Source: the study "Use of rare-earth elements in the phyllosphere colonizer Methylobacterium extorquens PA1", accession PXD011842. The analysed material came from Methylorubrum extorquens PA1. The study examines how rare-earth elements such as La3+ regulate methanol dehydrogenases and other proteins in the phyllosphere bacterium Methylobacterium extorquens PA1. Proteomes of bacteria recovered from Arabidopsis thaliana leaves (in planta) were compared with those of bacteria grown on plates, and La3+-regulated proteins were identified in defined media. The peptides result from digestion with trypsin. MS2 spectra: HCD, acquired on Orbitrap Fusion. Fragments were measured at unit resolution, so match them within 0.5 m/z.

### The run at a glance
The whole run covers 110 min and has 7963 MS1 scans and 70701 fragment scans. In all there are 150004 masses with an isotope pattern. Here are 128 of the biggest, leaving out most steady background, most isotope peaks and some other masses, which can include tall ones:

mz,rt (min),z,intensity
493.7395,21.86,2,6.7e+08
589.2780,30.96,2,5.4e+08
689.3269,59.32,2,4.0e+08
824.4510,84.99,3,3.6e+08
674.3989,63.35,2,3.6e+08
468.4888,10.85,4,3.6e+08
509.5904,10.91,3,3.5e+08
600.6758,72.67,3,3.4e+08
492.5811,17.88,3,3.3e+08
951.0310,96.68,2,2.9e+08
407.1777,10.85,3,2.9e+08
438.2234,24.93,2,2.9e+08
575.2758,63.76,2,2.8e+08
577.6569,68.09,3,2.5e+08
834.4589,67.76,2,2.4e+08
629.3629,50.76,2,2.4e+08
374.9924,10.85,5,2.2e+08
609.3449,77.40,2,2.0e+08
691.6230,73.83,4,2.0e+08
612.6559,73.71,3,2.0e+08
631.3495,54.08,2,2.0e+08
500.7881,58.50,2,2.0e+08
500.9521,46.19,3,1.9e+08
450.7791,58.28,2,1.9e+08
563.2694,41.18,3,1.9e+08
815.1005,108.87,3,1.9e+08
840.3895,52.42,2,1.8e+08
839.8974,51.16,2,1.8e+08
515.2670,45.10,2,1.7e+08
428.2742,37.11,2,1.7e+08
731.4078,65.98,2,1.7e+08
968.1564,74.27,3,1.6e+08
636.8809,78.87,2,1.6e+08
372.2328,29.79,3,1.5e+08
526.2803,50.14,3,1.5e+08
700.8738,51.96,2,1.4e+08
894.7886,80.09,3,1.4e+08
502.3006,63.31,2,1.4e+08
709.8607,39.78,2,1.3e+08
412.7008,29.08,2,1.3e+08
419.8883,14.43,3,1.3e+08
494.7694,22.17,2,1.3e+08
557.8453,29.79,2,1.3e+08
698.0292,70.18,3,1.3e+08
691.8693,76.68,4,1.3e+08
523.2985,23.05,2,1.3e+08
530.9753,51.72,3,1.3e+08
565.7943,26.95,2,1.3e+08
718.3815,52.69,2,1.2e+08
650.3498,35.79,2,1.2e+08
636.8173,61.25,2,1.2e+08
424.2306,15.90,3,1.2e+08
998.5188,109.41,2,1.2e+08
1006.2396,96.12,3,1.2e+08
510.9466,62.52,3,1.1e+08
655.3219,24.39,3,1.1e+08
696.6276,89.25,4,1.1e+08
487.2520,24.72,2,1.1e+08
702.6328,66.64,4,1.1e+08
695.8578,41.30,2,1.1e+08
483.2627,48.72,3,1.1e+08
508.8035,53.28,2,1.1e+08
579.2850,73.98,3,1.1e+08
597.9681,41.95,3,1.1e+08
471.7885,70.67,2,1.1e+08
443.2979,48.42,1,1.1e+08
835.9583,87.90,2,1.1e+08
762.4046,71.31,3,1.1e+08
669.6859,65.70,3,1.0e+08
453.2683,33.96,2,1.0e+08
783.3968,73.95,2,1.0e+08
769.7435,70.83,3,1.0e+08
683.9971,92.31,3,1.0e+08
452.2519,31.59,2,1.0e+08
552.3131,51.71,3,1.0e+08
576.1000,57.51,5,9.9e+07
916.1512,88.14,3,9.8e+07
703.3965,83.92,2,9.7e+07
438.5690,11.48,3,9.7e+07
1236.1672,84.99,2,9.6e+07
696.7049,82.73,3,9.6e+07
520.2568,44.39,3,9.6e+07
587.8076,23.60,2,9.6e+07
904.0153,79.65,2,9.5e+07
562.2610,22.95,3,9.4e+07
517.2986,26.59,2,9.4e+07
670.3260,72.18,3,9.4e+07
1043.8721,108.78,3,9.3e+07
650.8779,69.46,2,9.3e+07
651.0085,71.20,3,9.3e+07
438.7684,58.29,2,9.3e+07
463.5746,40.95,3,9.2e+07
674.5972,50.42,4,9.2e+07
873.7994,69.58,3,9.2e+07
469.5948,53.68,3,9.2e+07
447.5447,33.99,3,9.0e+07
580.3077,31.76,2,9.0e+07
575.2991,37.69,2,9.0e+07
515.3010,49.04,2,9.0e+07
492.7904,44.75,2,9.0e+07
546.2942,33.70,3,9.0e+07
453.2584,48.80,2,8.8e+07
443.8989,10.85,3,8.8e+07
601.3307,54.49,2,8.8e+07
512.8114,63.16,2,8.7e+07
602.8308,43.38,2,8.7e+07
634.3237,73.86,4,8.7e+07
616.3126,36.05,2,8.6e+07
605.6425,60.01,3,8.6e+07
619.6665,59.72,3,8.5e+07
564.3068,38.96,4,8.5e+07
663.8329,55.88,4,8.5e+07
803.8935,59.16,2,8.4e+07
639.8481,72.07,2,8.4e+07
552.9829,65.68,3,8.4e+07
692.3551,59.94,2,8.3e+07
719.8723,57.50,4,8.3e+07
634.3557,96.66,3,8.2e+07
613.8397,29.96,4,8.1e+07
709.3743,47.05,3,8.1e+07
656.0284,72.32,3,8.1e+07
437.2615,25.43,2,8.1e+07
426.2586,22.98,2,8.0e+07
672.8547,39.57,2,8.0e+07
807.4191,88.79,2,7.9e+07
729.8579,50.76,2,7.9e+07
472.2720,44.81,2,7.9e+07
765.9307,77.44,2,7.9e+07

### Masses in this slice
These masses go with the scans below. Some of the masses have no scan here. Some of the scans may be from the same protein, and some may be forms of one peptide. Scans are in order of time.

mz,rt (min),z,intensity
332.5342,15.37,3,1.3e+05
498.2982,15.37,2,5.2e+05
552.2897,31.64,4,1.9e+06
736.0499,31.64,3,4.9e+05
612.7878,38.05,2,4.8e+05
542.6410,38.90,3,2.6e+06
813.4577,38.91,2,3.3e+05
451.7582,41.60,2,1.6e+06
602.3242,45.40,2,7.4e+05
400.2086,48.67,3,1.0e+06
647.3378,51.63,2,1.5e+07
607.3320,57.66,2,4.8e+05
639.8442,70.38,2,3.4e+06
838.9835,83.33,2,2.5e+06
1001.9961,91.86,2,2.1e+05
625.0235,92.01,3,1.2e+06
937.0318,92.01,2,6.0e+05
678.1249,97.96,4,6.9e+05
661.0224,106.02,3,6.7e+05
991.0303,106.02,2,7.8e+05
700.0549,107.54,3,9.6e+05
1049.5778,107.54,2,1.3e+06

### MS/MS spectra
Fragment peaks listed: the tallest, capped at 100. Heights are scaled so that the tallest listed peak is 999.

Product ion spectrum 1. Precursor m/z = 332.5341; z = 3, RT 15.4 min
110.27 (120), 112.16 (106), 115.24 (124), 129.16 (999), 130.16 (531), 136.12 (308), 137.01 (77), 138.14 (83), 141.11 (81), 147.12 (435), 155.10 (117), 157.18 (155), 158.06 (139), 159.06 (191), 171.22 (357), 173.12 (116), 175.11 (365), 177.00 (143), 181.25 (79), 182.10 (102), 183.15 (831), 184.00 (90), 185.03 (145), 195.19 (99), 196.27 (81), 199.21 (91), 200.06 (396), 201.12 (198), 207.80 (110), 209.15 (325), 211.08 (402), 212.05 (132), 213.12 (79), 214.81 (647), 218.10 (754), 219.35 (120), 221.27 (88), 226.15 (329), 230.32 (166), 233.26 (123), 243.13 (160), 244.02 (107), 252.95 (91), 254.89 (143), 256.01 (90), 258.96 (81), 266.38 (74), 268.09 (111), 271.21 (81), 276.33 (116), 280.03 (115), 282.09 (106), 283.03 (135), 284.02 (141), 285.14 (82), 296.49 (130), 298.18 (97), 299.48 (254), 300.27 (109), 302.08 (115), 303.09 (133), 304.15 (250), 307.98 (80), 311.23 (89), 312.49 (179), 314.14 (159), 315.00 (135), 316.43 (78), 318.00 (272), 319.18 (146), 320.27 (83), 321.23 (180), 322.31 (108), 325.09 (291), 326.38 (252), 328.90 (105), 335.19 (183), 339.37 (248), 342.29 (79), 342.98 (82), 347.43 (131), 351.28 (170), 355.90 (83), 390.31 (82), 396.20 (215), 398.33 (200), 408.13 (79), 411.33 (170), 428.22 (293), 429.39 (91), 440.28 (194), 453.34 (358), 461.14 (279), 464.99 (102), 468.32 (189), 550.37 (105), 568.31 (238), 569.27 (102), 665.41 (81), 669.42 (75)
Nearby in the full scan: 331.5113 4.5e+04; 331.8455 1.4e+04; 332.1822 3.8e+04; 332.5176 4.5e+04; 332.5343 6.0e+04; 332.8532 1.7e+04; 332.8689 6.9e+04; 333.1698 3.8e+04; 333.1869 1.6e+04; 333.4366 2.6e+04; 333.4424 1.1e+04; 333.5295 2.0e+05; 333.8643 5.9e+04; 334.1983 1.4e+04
Best candidate: KPIGGDPIAK
Probability correct: 99%
Source protein: SDR family NAD(P)-dependent oxidoreductase (KEC54_10655, A0AAX3WK37, Methylorubrum extorquens)
What each peak is: 147.12 [y1], 218.10 [y2], 428.22 [y4], 214.81 [y4++], 226.15 [b2], 339.37 [b3], 396.20 [b4], 453.34 [b5], 568.31 [b6], 665.41 [b7], 129.16 [y1-H2O], 200.06 [y2-H2O], 429.39 [y4 isotope], 569.27 [b6 isotope]

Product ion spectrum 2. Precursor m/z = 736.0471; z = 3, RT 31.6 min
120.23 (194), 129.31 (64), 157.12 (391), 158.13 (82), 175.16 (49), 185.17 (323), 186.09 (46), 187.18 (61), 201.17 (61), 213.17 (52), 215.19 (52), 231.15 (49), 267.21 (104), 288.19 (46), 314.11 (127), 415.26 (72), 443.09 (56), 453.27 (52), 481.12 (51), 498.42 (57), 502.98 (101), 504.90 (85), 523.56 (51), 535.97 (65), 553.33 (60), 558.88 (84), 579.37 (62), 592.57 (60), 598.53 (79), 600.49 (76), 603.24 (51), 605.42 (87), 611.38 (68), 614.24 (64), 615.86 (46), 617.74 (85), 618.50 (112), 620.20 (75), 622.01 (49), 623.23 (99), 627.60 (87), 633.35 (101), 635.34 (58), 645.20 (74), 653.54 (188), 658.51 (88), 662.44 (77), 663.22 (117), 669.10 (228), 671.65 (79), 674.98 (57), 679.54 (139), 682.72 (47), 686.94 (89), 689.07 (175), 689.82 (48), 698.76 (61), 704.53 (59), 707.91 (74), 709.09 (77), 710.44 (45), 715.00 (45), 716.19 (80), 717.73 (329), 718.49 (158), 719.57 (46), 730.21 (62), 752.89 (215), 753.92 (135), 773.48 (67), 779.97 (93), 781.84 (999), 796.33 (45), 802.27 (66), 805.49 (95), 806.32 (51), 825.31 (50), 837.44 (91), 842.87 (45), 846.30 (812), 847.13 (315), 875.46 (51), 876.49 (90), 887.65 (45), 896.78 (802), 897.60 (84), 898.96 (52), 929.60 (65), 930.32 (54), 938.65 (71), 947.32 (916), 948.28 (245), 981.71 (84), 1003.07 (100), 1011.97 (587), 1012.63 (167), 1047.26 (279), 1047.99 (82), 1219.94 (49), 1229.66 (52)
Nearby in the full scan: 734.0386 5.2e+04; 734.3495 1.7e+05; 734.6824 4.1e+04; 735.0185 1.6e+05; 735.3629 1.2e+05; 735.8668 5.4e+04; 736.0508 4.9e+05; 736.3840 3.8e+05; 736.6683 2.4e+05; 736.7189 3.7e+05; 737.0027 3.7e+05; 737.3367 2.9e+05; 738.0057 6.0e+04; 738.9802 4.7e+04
Best candidate: LAETTEGAGAAPRPYHPLAGAR
Probability correct: 90%
Source protein: SDR family NAD(P)-dependent oxidoreductase (KEC54_10655, A0AAX3WK37, Methylorubrum extorquens)
What each peak is: 175.16 [y1], 617.74 [y11++], 653.54 [y12++], 689.07 [y13++], 717.73 [y14++], 752.89 [y15++], 781.84 [y16++], 846.30 [y17++], 896.78 [y18++], 947.32 [y19++], 1011.97 [y20++], 1047.26 [y21++], 185.17 [b2], 314.11 [b3], 415.26 [b4], 773.48 [b8], 157.12 [a2 or y1-H2O]

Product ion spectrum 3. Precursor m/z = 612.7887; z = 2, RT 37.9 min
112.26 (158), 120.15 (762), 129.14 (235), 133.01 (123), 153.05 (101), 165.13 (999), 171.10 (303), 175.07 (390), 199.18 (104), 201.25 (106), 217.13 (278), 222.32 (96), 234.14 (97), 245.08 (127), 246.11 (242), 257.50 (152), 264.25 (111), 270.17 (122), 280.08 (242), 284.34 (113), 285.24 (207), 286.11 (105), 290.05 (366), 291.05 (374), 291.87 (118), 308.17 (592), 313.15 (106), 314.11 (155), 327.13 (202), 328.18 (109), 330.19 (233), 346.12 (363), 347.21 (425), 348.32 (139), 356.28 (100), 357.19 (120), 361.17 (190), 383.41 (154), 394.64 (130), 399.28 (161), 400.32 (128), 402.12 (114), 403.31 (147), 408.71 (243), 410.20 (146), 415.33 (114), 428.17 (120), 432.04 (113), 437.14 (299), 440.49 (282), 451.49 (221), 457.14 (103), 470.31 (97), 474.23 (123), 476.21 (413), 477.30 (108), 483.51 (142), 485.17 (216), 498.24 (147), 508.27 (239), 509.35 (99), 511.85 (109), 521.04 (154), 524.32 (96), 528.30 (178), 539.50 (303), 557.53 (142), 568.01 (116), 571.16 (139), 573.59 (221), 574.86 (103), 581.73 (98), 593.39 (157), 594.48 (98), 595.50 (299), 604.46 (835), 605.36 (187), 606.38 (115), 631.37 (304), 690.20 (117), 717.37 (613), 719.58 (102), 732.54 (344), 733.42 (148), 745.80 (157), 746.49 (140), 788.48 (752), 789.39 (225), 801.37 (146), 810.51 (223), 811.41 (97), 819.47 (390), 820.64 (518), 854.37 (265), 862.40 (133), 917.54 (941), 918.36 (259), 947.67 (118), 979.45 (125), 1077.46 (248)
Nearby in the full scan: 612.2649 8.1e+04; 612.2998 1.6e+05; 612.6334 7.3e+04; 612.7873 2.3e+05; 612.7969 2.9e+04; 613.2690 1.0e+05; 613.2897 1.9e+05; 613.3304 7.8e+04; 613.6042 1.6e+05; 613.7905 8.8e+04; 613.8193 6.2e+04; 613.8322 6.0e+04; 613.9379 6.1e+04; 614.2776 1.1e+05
Best candidate: FC[Carbamidomethyl]EALQEATR
Probability correct: 99%
Source protein: a variant or close relative of SDR family NAD(P)-dependent oxidoreductase (KEC54_10655, A0AAX3WK37, Methylorubrum extorquens)
What each peak is: 175.07 [y1], 347.21 [y3], 476.21 [y4], 717.37 [y6], 788.48 [y7], 917.54 [y8], 1077.46 [y9], 539.50 [y9++], 308.17 [b2], 437.14 [b3], 508.27 [b4], 330.19 [y3-NH3], 290.05 [b2-H2O], 280.08 [a2], 477.30 [y4 isotope], 509.35 [b4 isotope], 789.39 [y7 isotope], 918.36 [y8 isotope]

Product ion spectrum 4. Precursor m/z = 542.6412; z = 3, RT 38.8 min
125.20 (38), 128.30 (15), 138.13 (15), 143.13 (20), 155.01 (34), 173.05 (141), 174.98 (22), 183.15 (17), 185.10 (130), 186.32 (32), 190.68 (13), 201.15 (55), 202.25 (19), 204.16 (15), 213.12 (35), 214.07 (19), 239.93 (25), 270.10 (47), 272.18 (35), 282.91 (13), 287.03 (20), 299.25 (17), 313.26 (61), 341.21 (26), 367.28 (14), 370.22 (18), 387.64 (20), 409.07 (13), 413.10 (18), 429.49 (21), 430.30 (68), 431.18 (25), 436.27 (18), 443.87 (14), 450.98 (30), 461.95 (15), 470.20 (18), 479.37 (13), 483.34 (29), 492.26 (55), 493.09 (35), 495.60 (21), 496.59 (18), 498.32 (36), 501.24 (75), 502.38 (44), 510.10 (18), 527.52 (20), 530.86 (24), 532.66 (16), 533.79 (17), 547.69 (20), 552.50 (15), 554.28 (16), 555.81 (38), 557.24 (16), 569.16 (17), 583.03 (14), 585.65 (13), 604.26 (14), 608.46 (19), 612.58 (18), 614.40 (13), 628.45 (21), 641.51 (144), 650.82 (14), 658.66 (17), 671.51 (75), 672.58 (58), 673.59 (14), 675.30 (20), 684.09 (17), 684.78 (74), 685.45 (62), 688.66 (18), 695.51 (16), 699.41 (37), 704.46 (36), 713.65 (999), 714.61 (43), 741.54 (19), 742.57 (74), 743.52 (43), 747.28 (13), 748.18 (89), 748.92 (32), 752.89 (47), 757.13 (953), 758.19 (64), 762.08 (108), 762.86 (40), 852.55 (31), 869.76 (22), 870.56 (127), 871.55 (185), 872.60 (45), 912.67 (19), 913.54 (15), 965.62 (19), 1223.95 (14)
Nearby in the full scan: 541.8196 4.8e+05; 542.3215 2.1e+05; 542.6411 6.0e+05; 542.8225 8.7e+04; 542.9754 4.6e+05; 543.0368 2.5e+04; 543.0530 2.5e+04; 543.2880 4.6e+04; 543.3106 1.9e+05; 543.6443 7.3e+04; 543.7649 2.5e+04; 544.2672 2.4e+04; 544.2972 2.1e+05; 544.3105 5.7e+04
Best candidate: LSGSGNQIQILSRPR
Probability correct: 99%
Source protein: SDR family NAD(P)-dependent oxidoreductase (KEC54_10655, A0AAX3WK37, Methylorubrum extorquens)
What each peak is: 174.98 [y1], 272.18 [y2], 628.45 [y5], 555.81 [y9++], 641.51 [y11++], 713.65 [y13++], 757.13 [y14++], 201.15 [b2], 748.18 [y14-H2O++], 173.05 [a2 or b4++]

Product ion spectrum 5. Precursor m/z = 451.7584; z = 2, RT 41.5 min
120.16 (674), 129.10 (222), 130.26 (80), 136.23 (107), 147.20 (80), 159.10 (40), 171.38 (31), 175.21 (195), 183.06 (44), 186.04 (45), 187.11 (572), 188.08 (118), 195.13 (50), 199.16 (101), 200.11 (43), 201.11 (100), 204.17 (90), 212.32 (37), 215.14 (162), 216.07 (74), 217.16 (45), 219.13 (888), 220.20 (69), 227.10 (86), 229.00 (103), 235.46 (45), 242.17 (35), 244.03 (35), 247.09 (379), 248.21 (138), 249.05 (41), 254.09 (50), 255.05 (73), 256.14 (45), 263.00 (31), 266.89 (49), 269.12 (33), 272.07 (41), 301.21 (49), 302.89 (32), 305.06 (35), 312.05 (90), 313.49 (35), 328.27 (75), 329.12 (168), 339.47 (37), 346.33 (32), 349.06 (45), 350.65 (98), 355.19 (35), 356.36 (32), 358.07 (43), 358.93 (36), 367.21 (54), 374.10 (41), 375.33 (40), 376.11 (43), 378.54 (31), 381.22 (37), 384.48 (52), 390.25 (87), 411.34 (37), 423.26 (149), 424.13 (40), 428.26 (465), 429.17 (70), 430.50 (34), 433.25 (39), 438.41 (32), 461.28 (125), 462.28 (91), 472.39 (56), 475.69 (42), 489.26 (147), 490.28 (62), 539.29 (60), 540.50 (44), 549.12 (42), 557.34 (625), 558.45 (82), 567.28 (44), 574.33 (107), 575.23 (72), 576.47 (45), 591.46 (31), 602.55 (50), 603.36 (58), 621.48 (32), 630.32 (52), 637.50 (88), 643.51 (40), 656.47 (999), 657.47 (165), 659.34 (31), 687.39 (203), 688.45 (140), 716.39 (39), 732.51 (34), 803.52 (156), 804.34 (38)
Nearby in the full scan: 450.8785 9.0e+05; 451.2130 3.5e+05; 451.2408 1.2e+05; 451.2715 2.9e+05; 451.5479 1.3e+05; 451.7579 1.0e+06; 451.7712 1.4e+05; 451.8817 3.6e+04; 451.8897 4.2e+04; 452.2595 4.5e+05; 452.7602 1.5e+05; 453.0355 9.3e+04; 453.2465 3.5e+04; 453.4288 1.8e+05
Best candidate: VFVEVGPR
Probability correct: 99%
Source protein: SDR family NAD(P)-dependent oxidoreductase (KEC54_10655, A0AAX3WK37, Methylorubrum extorquens)
What each peak is: 175.21 [y1], 272.07 [y2], 329.12 [y3], 428.26 [y4], 557.34 [y5], 656.47 [y6], 803.52 [y7], 247.09 [b2], 346.33 [b3], 574.33 [b5], 539.29 [y5-H2O], 229.00 [b2-H2O], 328.27 [b3-H2O], 219.13 [a2], 120.16 [imm. F], 429.17 [y4 isotope], 558.45 [y5 isotope], 657.47 [y6 isotope], 804.34 [y7 isotope]

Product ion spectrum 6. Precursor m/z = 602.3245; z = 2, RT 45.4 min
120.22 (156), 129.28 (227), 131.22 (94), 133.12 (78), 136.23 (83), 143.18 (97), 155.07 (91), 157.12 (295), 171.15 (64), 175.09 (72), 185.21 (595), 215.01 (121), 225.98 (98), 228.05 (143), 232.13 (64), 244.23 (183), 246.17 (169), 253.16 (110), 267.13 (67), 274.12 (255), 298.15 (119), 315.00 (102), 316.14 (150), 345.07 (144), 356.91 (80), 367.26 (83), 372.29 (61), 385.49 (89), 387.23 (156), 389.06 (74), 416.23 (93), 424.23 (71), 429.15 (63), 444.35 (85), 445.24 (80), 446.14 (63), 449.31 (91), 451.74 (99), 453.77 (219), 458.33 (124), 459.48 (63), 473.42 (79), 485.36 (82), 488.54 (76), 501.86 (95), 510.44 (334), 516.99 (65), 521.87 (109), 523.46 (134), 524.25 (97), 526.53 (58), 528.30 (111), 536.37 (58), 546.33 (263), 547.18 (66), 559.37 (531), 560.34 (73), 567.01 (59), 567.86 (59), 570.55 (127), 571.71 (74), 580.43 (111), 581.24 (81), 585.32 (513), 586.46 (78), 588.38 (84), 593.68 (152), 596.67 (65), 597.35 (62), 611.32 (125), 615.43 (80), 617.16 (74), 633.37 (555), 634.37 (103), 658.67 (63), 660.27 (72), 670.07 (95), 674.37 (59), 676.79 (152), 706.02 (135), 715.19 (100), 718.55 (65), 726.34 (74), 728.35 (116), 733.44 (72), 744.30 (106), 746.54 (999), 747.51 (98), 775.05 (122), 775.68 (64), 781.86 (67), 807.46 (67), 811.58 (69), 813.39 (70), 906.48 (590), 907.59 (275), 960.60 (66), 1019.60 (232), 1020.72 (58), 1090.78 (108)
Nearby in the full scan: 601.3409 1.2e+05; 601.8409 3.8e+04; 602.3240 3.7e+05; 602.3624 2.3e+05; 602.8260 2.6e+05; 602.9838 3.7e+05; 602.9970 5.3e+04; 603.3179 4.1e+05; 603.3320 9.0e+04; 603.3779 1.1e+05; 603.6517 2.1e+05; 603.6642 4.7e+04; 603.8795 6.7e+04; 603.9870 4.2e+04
Best candidate: IAIC[Carbamidomethyl]LSGGSTPK
Probability correct: 99%
Source protein: 6-phosphogluconolactonase (pgl, A0AAX3WF88, Methylorubrum extorquens)
What each peak is: 244.23 [y2], 546.33 [y6], 633.37 [y7], 746.54 [y8], 906.48 [y9], 453.77 [y9++], 1019.60 [y10], 510.44 [y10++], 185.21 [b2], 298.15 [b3], 458.33 [b4], 960.60 [b10], 528.30 [y6-H2O], 157.12 [a2], 547.18 [y6 isotope], 634.37 [y7 isotope], 747.51 [y8 isotope], 907.59 [y9 isotope], 1020.72 [y10 isotope]

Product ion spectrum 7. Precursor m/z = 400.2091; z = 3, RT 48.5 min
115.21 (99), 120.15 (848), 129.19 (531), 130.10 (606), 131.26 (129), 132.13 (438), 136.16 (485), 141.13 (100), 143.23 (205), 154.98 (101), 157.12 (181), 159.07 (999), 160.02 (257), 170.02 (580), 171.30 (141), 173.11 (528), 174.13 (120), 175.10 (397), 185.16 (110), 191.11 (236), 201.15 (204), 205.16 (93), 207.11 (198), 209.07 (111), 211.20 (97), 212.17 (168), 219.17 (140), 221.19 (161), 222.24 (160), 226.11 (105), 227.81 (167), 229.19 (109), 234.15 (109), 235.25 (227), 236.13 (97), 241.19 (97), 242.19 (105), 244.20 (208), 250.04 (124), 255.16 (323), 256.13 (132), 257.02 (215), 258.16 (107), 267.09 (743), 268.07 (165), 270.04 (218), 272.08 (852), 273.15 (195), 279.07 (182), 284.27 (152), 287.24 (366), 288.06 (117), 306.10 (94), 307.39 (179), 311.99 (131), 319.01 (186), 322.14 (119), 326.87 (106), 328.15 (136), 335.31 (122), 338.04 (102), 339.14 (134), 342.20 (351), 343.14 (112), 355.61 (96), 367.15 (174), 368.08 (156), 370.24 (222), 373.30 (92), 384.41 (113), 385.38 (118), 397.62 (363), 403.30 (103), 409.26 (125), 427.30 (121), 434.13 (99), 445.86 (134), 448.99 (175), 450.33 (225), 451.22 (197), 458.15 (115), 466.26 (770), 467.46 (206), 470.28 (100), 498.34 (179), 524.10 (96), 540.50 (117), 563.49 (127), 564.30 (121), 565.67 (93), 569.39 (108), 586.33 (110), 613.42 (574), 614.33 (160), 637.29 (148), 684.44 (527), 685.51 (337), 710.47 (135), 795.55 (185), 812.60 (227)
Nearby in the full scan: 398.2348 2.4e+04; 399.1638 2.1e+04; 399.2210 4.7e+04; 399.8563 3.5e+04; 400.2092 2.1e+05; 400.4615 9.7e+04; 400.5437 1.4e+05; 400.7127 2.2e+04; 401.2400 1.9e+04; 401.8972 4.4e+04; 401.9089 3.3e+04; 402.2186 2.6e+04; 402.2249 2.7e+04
Best candidate: WSLQAFGHPR
Probability correct: 99%
Source protein: SDR family NAD(P)-dependent oxidoreductase (KEC54_10655, A0AAX3WK37, Methylorubrum extorquens)
What each peak is: 175.10 [y1], 272.08 [y2], 409.26 [y3], 466.26 [y4], 613.42 [y5], 307.39 [y5++], 684.44 [y6], 812.60 [y7], 586.33 [b5], 120.15 [imm. F], 159.07 [imm. W], 467.46 [y4 isotope], 614.33 [y5 isotope]

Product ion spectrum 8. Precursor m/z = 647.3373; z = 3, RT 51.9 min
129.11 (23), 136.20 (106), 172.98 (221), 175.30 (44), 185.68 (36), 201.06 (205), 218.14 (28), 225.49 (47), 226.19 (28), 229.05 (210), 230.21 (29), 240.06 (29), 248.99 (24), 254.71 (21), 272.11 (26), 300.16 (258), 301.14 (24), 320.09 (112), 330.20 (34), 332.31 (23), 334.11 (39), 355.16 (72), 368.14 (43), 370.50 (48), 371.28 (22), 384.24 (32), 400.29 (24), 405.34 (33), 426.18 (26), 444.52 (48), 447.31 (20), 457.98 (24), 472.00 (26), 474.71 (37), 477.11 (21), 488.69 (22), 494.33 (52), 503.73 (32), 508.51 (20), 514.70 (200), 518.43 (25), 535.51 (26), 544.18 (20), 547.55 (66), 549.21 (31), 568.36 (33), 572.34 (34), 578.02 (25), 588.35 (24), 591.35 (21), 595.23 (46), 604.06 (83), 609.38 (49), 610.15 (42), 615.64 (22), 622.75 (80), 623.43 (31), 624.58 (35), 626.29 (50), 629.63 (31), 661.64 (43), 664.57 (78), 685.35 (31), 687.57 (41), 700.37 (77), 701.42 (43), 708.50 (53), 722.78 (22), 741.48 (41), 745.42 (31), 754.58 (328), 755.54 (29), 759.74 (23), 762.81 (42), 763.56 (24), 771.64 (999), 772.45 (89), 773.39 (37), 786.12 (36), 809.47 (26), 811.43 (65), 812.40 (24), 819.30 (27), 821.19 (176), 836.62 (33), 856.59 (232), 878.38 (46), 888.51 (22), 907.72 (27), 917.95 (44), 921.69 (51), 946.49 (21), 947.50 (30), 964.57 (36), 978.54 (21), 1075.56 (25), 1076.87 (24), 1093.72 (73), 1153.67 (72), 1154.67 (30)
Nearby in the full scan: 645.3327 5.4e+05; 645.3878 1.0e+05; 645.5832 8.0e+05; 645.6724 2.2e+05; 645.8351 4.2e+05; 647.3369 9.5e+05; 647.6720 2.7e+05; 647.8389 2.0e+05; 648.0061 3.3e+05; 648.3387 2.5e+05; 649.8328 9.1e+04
Best candidate: DLAVPAEHAISGDGLYRR
Probability correct: 99%
Source protein: SDR family NAD(P)-dependent oxidoreductase (KEC54_10655, A0AAX3WK37, Methylorubrum extorquens)
What each peak is: 494.33 [y3], 622.75 [y11++], 771.64 [y14++], 514.70 [y14+++], 821.19 [y15++], 856.59 [y16++], 229.05 [b2], 300.16 [b3], 201.06 [a2], 136.20 [imm. Y]

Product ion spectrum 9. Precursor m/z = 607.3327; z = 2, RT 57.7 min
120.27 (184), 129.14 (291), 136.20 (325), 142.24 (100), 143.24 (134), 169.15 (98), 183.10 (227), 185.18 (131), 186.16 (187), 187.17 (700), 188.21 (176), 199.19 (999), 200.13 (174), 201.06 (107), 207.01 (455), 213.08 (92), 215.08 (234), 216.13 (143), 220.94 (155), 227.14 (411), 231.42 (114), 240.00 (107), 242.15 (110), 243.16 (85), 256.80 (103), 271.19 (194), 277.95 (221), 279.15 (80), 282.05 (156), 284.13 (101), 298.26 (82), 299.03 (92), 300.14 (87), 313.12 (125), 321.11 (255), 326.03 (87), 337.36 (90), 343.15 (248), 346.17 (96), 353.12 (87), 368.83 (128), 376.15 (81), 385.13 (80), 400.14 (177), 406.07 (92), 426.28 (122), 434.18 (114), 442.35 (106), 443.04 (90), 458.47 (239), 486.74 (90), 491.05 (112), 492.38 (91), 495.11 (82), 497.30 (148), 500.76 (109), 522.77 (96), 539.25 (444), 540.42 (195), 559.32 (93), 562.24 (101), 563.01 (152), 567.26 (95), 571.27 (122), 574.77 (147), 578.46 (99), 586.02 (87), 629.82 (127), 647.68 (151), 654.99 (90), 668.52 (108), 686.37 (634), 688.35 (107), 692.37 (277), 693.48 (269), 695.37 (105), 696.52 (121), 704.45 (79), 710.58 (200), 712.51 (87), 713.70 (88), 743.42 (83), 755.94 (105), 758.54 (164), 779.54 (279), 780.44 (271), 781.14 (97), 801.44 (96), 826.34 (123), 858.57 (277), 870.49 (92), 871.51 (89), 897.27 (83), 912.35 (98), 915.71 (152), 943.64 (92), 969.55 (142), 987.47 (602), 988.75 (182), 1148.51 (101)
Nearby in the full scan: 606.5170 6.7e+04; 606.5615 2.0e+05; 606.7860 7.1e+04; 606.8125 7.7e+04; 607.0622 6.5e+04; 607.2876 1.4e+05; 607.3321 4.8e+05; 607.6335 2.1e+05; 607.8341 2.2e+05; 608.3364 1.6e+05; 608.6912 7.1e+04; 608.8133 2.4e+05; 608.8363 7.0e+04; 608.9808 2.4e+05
Best candidate: IIEGDFPVPAR
Probability correct: 99%
Source protein: SDR family NAD(P)-dependent oxidoreductase (KEC54_10655, A0AAX3WK37, Methylorubrum extorquens)
What each peak is: 343.15 [y3], 442.35 [y4], 539.25 [y5], 686.37 [y6], 801.44 [y7], 987.47 [y9], 227.14 [b2], 199.19 [a2], 385.13 [a4], 540.42 [y5 isotope]

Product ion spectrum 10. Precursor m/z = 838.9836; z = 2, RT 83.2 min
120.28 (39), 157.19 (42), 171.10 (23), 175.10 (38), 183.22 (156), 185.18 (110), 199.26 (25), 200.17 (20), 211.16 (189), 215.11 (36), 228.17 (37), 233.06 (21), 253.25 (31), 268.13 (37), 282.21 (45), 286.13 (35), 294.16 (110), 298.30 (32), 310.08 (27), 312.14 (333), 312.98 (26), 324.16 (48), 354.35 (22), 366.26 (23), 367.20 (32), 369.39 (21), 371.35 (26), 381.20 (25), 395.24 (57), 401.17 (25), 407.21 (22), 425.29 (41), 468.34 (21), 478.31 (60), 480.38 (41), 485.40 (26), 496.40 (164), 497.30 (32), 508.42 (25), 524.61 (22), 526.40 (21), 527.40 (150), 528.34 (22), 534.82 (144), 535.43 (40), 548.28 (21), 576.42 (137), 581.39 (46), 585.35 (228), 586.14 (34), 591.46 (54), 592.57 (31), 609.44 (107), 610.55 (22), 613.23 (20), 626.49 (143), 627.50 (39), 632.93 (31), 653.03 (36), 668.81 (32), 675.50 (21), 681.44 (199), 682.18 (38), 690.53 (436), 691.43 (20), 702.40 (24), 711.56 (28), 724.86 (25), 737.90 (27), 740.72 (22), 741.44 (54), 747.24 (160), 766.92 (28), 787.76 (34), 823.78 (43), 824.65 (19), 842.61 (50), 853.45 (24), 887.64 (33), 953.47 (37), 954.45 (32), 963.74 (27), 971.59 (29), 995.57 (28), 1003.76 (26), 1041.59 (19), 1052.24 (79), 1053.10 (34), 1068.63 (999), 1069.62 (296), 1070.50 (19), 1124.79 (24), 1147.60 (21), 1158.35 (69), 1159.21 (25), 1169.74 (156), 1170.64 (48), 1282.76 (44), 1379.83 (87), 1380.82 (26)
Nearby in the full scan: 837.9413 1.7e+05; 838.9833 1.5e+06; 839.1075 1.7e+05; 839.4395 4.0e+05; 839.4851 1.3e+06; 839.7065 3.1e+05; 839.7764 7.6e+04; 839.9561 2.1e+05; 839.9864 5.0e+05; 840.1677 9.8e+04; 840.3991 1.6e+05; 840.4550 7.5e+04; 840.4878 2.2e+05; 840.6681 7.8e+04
Best candidate: LALPLTPETDVPAALR
Probability correct: 99%
Source protein: SDR family NAD(P)-dependent oxidoreductase (KEC54_10655, A0AAX3WK37, Methylorubrum extorquens)
What each peak is: 175.10 [y1], 527.40 [y5], 626.49 [y6], 741.44 [y7], 842.61 [y8], 971.59 [y9], 1068.63 [y10], 534.82 [y10++], 1169.74 [y11], 585.35 [y11++], 1282.76 [y12], 1379.83 [y13], 690.53 [y13++], 747.24 [y14++], 185.18 [b2], 298.30 [b3], 395.24 [b4], 508.42 [b5], 609.44 [b6], 953.47 [y9-H2O], 576.42 [y11-H2O++], 681.44 [y13-H2O++], 591.46 [b6-H2O], 480.38 [a5], 581.39 [a6], 528.34 [y5 isotope], 610.55 [b6 isotope], 627.50 [y6 isotope], 1069.62 [y10 isotope], 1170.64 [y11 isotope], 1380.82 [y13 isotope]

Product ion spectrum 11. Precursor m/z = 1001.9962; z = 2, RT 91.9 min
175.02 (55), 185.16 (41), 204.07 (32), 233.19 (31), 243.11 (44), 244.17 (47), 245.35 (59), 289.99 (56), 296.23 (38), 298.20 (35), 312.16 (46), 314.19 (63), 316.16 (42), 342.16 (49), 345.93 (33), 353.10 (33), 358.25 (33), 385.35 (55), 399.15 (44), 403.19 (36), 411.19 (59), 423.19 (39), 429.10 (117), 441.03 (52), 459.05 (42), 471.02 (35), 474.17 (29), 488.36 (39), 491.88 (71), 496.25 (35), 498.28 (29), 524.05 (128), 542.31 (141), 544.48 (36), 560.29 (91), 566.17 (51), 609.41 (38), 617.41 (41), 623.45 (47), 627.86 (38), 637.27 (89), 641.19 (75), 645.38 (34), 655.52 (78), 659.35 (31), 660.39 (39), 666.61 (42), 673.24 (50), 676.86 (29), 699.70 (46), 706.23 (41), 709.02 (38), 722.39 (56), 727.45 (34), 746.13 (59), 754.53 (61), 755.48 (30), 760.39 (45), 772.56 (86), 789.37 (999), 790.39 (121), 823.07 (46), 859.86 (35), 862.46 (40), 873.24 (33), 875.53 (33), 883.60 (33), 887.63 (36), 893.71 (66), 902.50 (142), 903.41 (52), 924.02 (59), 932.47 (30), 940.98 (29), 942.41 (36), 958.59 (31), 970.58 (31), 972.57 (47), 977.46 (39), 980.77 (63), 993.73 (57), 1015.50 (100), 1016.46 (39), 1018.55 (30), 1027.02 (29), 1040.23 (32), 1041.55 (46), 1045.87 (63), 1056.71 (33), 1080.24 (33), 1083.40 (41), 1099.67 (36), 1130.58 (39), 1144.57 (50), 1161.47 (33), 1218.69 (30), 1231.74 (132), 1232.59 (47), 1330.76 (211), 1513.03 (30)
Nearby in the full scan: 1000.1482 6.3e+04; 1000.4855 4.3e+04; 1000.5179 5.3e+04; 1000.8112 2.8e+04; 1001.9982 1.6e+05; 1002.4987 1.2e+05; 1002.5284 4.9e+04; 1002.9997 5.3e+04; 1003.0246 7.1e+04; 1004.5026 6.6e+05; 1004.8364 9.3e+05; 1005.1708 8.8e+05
Best candidate: IDETTIVSELIPAESDDR
Probability correct: 99%
Source protein: SDR family NAD(P)-dependent oxidoreductase (KEC54_10655, A0AAX3WK37, Methylorubrum extorquens)
What each peak is: 789.37 [y7], 902.50 [y8], 1015.50 [y9], 1144.57 [y10], 1231.74 [y11], 1330.76 [y12], 358.25 [b3], 560.29 [b5], 772.56 [b7], 542.31 [b5-H2O], 655.52 [b6-H2O], 754.53 [b7-H2O], 970.58 [b9-H2O], 645.38 [a6], 755.48 [b7-H2O isotope], 790.39 [y7 isotope], 903.41 [y8 isotope], 1016.46 [y9 isotope], 1232.59 [y11 isotope]

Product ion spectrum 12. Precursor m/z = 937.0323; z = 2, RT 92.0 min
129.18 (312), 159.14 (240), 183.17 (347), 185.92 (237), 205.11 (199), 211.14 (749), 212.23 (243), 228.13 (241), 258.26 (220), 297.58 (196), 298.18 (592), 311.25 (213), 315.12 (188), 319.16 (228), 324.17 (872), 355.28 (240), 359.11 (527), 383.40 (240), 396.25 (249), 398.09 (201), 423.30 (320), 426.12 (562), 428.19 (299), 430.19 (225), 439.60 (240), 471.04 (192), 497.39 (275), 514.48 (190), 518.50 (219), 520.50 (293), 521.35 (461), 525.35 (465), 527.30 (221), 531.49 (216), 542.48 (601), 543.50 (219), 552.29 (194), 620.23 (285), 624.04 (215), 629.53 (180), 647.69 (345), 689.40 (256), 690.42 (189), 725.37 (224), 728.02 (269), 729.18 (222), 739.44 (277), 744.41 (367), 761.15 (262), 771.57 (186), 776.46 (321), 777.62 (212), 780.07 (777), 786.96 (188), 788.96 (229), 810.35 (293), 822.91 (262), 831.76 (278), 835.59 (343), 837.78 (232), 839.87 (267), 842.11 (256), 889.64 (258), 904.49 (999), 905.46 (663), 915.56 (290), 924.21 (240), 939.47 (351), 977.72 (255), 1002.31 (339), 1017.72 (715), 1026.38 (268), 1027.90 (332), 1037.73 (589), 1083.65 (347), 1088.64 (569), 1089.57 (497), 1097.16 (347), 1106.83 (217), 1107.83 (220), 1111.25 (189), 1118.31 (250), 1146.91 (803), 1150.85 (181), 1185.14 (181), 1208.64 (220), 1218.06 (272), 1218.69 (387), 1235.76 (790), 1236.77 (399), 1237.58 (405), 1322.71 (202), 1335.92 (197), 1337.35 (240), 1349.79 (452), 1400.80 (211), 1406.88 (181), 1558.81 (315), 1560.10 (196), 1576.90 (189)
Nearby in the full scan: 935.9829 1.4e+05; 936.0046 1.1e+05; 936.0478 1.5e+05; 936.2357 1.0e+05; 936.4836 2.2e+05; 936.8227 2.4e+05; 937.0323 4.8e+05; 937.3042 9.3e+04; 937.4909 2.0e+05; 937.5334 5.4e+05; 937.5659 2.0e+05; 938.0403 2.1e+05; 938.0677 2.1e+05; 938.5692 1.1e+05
Best candidate: VSQPLIFAIQSASTAALR
Probability correct: 99%
Source protein: SDR family NAD(P)-dependent oxidoreductase (KEC54_10655, A0AAX3WK37, Methylorubrum extorquens)
What each peak is: 359.11 [y3], 430.19 [y4], 531.49 [y5], 689.40 [y7], 776.46 [y8], 904.49 [y9], 1017.72 [y10], 1088.64 [y11], 1235.76 [y12], 1558.81 [y15], 780.07 [y15++], 315.12 [b3], 525.35 [b5], 298.18 [b3-NH3], 159.14 [a2], 497.39 [a5], 905.46 [y9 isotope], 1089.57 [y11 isotope], 1236.77 [y12 isotope]

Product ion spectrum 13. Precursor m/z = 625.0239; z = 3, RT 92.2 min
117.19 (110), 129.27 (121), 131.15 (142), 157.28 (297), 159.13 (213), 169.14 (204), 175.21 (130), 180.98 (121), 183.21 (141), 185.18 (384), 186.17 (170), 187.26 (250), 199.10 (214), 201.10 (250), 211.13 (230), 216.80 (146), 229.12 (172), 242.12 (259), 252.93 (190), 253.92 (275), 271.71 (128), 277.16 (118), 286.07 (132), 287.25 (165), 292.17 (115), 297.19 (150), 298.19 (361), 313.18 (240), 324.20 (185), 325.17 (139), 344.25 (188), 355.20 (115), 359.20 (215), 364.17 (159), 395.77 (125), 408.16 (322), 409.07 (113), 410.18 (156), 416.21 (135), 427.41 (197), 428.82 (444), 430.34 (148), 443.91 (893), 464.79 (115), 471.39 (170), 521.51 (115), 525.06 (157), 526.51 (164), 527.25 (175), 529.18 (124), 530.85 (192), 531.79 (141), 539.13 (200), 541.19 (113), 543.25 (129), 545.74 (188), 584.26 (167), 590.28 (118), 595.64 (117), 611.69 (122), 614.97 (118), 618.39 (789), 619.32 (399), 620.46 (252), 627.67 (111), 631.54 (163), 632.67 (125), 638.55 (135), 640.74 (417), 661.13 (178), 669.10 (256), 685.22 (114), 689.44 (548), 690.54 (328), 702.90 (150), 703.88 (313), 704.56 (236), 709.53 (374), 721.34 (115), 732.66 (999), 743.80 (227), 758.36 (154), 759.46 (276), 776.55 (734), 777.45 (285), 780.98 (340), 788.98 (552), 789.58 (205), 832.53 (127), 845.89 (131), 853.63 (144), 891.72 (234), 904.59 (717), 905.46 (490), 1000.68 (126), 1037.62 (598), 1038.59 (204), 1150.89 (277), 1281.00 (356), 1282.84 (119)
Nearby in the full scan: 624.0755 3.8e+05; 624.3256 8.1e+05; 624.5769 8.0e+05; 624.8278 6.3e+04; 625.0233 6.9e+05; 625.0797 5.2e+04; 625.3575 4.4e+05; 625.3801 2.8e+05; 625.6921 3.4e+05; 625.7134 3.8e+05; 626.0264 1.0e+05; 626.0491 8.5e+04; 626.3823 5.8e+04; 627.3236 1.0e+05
Same neutral mass as scan 12, at another charge and at about the same time. Shared peaks include that scan's y3, y4, y7, y8 and y9.
Best candidate: VSQPLIFAIQSASTAALR
Probability correct: 99%
Source protein: SDR family NAD(P)-dependent oxidoreductase (KEC54_10655, A0AAX3WK37, Methylorubrum extorquens)
What each peak is: 175.21 [y1], 359.20 [y3], 430.34 [y4], 618.39 [y6], 689.44 [y7], 776.55 [y8], 904.59 [y9], 187.26 [b2], 638.55 [b6], 759.46 [y8-NH3], 169.14 [b2-H2O], 297.19 [b3-H2O], 298.19 [b3-NH3], 159.13 [a2], 287.25 [a3], 777.45 [y8 isotope], 905.46 [y9 isotope]

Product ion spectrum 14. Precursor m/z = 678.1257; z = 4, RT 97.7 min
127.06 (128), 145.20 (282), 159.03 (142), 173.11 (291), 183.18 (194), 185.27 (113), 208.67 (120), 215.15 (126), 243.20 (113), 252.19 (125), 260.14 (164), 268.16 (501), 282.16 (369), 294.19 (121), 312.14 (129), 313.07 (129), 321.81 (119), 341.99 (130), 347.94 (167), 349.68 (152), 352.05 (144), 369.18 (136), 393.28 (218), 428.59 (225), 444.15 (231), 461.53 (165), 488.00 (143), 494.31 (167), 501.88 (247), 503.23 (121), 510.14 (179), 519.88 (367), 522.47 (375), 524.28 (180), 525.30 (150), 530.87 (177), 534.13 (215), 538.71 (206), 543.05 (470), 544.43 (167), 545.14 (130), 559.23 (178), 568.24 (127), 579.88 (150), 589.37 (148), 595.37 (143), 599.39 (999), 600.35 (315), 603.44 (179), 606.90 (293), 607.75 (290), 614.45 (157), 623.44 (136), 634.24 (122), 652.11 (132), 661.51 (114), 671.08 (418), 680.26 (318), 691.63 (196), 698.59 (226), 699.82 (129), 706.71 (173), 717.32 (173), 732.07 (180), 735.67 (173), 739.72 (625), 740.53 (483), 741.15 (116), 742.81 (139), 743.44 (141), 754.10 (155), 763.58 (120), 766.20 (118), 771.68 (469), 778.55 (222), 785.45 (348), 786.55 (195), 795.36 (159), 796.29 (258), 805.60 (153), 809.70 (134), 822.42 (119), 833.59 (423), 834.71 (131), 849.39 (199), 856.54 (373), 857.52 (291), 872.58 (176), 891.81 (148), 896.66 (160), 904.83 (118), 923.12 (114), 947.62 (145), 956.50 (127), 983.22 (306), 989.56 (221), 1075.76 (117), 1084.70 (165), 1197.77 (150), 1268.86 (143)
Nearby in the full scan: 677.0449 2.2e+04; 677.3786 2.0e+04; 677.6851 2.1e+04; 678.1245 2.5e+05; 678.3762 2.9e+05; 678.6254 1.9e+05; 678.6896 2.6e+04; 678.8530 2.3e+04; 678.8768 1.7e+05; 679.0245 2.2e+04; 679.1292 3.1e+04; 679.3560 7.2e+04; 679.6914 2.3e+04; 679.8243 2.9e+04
Best candidate: ATLLPHIGDAIEPLAIEVASVGVMHR
Probability correct: 99%
Source protein: SDR family NAD(P)-dependent oxidoreductase (KEC54_10655, A0AAX3WK37, Methylorubrum extorquens)
What each peak is: 312.14 [y2], 599.39 [y5], 698.59 [y6], 785.45 [y7], 856.54 [y8], 1197.77 [y11], 691.63 [y13++], 739.72 [y14++], 896.66 [y17++], 173.11 [b2], 989.56 [b10], 268.16 [b3-H2O], 145.20 [a2], 600.35 [y5 isotope], 786.55 [y7 isotope]

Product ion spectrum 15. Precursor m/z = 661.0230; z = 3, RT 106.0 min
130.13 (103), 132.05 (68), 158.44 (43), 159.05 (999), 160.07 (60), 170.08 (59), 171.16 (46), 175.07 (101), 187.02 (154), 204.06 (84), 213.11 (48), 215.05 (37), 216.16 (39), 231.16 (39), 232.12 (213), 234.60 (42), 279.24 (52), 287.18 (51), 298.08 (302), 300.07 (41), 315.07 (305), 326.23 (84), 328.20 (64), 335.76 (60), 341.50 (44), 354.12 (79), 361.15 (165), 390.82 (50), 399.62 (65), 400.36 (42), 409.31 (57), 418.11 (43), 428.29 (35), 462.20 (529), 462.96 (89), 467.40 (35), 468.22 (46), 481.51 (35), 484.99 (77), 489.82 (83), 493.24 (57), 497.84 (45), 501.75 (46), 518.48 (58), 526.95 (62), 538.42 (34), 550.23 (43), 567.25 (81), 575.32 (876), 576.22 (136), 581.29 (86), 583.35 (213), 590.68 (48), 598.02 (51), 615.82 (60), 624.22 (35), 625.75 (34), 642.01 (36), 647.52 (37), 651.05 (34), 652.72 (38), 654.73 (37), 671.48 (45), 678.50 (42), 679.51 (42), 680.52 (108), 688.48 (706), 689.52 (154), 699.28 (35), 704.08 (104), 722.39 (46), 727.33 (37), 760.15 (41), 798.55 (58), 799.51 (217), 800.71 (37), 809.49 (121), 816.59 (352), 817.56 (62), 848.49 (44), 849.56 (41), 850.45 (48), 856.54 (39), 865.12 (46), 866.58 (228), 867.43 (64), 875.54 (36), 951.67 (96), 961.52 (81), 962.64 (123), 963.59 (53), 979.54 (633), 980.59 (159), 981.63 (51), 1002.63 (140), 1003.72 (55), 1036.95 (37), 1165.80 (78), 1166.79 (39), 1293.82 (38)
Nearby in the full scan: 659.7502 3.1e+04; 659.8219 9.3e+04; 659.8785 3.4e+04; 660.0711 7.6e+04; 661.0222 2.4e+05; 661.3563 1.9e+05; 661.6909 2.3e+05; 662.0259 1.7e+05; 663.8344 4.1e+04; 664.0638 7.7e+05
Best candidate: LPGAQNVEGLWQLLTEGR
Probability correct: 98%
Source protein: SDR family NAD(P)-dependent oxidoreductase (KEC54_10655, A0AAX3WK37, Methylorubrum extorquens)
What each peak is: 175.07 [y1], 232.12 [y2], 361.15 [y3], 462.20 [y4], 575.32 [y5], 688.48 [y6], 816.59 [y7], 1002.63 [y8], 467.40 [b5], 581.29 [b6], 680.52 [b7], 809.49 [b8], 979.54 [b10], 583.35 [b11++], 1293.82 [b12], 704.08 [b13++], 799.51 [y7-NH3], 961.52 [b10-H2O], 866.58 [b9 or b16-H2O++], 159.05 [imm. W], 576.22 [y5 isotope], 689.52 [y6 isotope], 800.71 [y7-NH3 isotope], 817.56 [y7 isotope], 980.59 [b10 isotope], 1003.72 [y8 isotope]

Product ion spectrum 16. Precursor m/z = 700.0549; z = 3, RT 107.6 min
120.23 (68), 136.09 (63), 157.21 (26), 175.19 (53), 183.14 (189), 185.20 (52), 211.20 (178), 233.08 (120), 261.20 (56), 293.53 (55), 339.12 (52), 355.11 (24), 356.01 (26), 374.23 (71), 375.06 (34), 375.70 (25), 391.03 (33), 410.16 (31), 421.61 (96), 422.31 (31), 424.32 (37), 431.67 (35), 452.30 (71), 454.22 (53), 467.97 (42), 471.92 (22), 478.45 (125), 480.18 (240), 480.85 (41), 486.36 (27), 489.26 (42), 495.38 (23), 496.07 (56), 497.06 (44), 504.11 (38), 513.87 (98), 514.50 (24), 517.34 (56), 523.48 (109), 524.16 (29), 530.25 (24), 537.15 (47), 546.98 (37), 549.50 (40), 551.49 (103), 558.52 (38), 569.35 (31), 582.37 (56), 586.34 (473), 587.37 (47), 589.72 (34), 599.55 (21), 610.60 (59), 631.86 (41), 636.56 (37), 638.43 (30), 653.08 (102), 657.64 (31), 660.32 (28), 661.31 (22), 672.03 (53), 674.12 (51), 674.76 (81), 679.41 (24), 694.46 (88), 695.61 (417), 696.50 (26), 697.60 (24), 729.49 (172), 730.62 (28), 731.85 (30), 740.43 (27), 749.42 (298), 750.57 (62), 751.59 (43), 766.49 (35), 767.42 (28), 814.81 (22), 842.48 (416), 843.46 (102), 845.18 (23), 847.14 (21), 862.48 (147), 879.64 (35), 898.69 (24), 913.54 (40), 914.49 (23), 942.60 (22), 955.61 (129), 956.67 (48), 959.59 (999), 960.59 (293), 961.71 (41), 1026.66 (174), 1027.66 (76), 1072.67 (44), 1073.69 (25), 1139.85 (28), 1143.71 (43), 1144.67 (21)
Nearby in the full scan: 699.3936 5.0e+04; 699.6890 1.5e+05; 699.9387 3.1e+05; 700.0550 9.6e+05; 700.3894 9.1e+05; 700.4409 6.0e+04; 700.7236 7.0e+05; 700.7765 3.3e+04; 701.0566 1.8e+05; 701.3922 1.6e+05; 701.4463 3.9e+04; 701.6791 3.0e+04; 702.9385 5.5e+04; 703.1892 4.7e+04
Best candidate: LFGADPAGIIALPLYPWQR
Probability correct: 99%
Source protein: a variant or close relative of SDR family NAD(P)-dependent oxidoreductase (KEC54_10655, A0AAX3WK37, Methylorubrum extorquens)
What each peak is: 175.19 [y1], 489.26 [y3], 586.34 [y4], 749.42 [y5], 862.48 [y6], 959.59 [y7], 480.18 [y7++], 1072.67 [y8], 1143.71 [y9], 261.20 [b2], 729.49 [b8], 842.48 [b9], 421.61 [b9++], 955.61 [b10], 478.45 [b10++], 1026.66 [b11], 513.87 [b11++], 157.21 [y1-H2O], 569.35 [y4-NH3], 694.46 [prec-H2O+++], 120.23 [imm. F], 136.09 [imm. Y], 587.37 [y4 isotope], 730.62 [b8 isotope], 750.57 [y5 isotope], 843.46 [b9 isotope], 956.67 [b10 isotope], 960.59 [y7 isotope], 1027.66 [b11 isotope], 1073.69 [y8 isotope], 1144.67 [y9 isotope]

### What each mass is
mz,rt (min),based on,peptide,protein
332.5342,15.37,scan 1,KPIGGDPIAK,SDR family NAD(P)-dependent oxidoreductase (A0AAX3WK37)
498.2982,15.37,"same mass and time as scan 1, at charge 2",KPIGGDPIAK,SDR family NAD(P)-dependent oxidoreductase (A0AAX3WK37)
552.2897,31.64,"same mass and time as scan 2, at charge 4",LAETTEGAGAAPRPYHPLAGAR,SDR family NAD(P)-dependent oxidoreductase (A0AAX3WK37)
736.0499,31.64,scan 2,LAETTEGAGAAPRPYHPLAGAR,SDR family NAD(P)-dependent oxidoreductase (A0AAX3WK37)
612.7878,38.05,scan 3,FC[Carbamidomethyl]EALQEATR,a variant or close relative of SDR family NAD(P)-dependent oxidoreductase (A0AAX3WK37)
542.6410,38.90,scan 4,LSGSGNQIQILSRPR,SDR family NAD(P)-dependent oxidoreductase (A0AAX3WK37)
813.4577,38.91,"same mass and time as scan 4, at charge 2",LSGSGNQIQILSRPR,SDR family NAD(P)-dependent oxidoreductase (A0AAX3WK37)
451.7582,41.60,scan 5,VFVEVGPR,SDR family NAD(P)-dependent oxidoreductase (A0AAX3WK37)
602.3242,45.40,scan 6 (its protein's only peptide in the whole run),IAIC[Carbamidomethyl]LSGGSTPK,pgl (rests on one peptide)
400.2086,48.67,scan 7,WSLQAFGHPR,SDR family NAD(P)-dependent oxidoreductase (A0AAX3WK37)
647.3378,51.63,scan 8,DLAVPAEHAISGDGLYRR,SDR family NAD(P)-dependent oxidoreductase (A0AAX3WK37)
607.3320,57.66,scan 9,IIEGDFPVPAR,SDR family NAD(P)-dependent oxidoreductase (A0AAX3WK37)
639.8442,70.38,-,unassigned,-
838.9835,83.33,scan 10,LALPLTPETDVPAALR,SDR family NAD(P)-dependent oxidoreductase (A0AAX3WK37)
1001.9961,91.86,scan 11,IDETTIVSELIPAESDDR,SDR family NAD(P)-dependent oxidoreductase (A0AAX3WK37)
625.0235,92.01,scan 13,VSQPLIFAIQSASTAALR,SDR family NAD(P)-dependent oxidoreductase (A0AAX3WK37)
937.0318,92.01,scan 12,VSQPLIFAIQSASTAALR,SDR family NAD(P)-dependent oxidoreductase (A0AAX3WK37)
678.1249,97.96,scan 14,ATLLPHIGDAIEPLAIEVASVGVMHR,SDR family NAD(P)-dependent oxidoreductase (A0AAX3WK37)
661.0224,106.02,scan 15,LPGAQNVEGLWQLLTEGR,SDR family NAD(P)-dependent oxidoreductase (A0AAX3WK37)
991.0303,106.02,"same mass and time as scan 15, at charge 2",LPGAQNVEGLWQLLTEGR,SDR family NAD(P)-dependent oxidoreductase (A0AAX3WK37)
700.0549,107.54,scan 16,LFGADPAGIIALPLYPWQR,a variant or close relative of SDR family NAD(P)-dependent oxidoreductase (A0AAX3WK37)
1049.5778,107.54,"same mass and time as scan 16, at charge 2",LFGADPAGIIALPLYPWQR,a variant or close relative of SDR family NAD(P)-dependent oxidoreductase (A0AAX3WK37)

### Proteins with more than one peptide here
- Scans 1, 2, 3, 4, 5, 7, 8, 9, 10, 11, 12, 13, 14, 15 and 16: 14 peptides of SDR family NAD(P)-dependent oxidoreductase (KEC54_10655, A0AAX3WK37, Methylorubrum extorquens) or of its close relatives.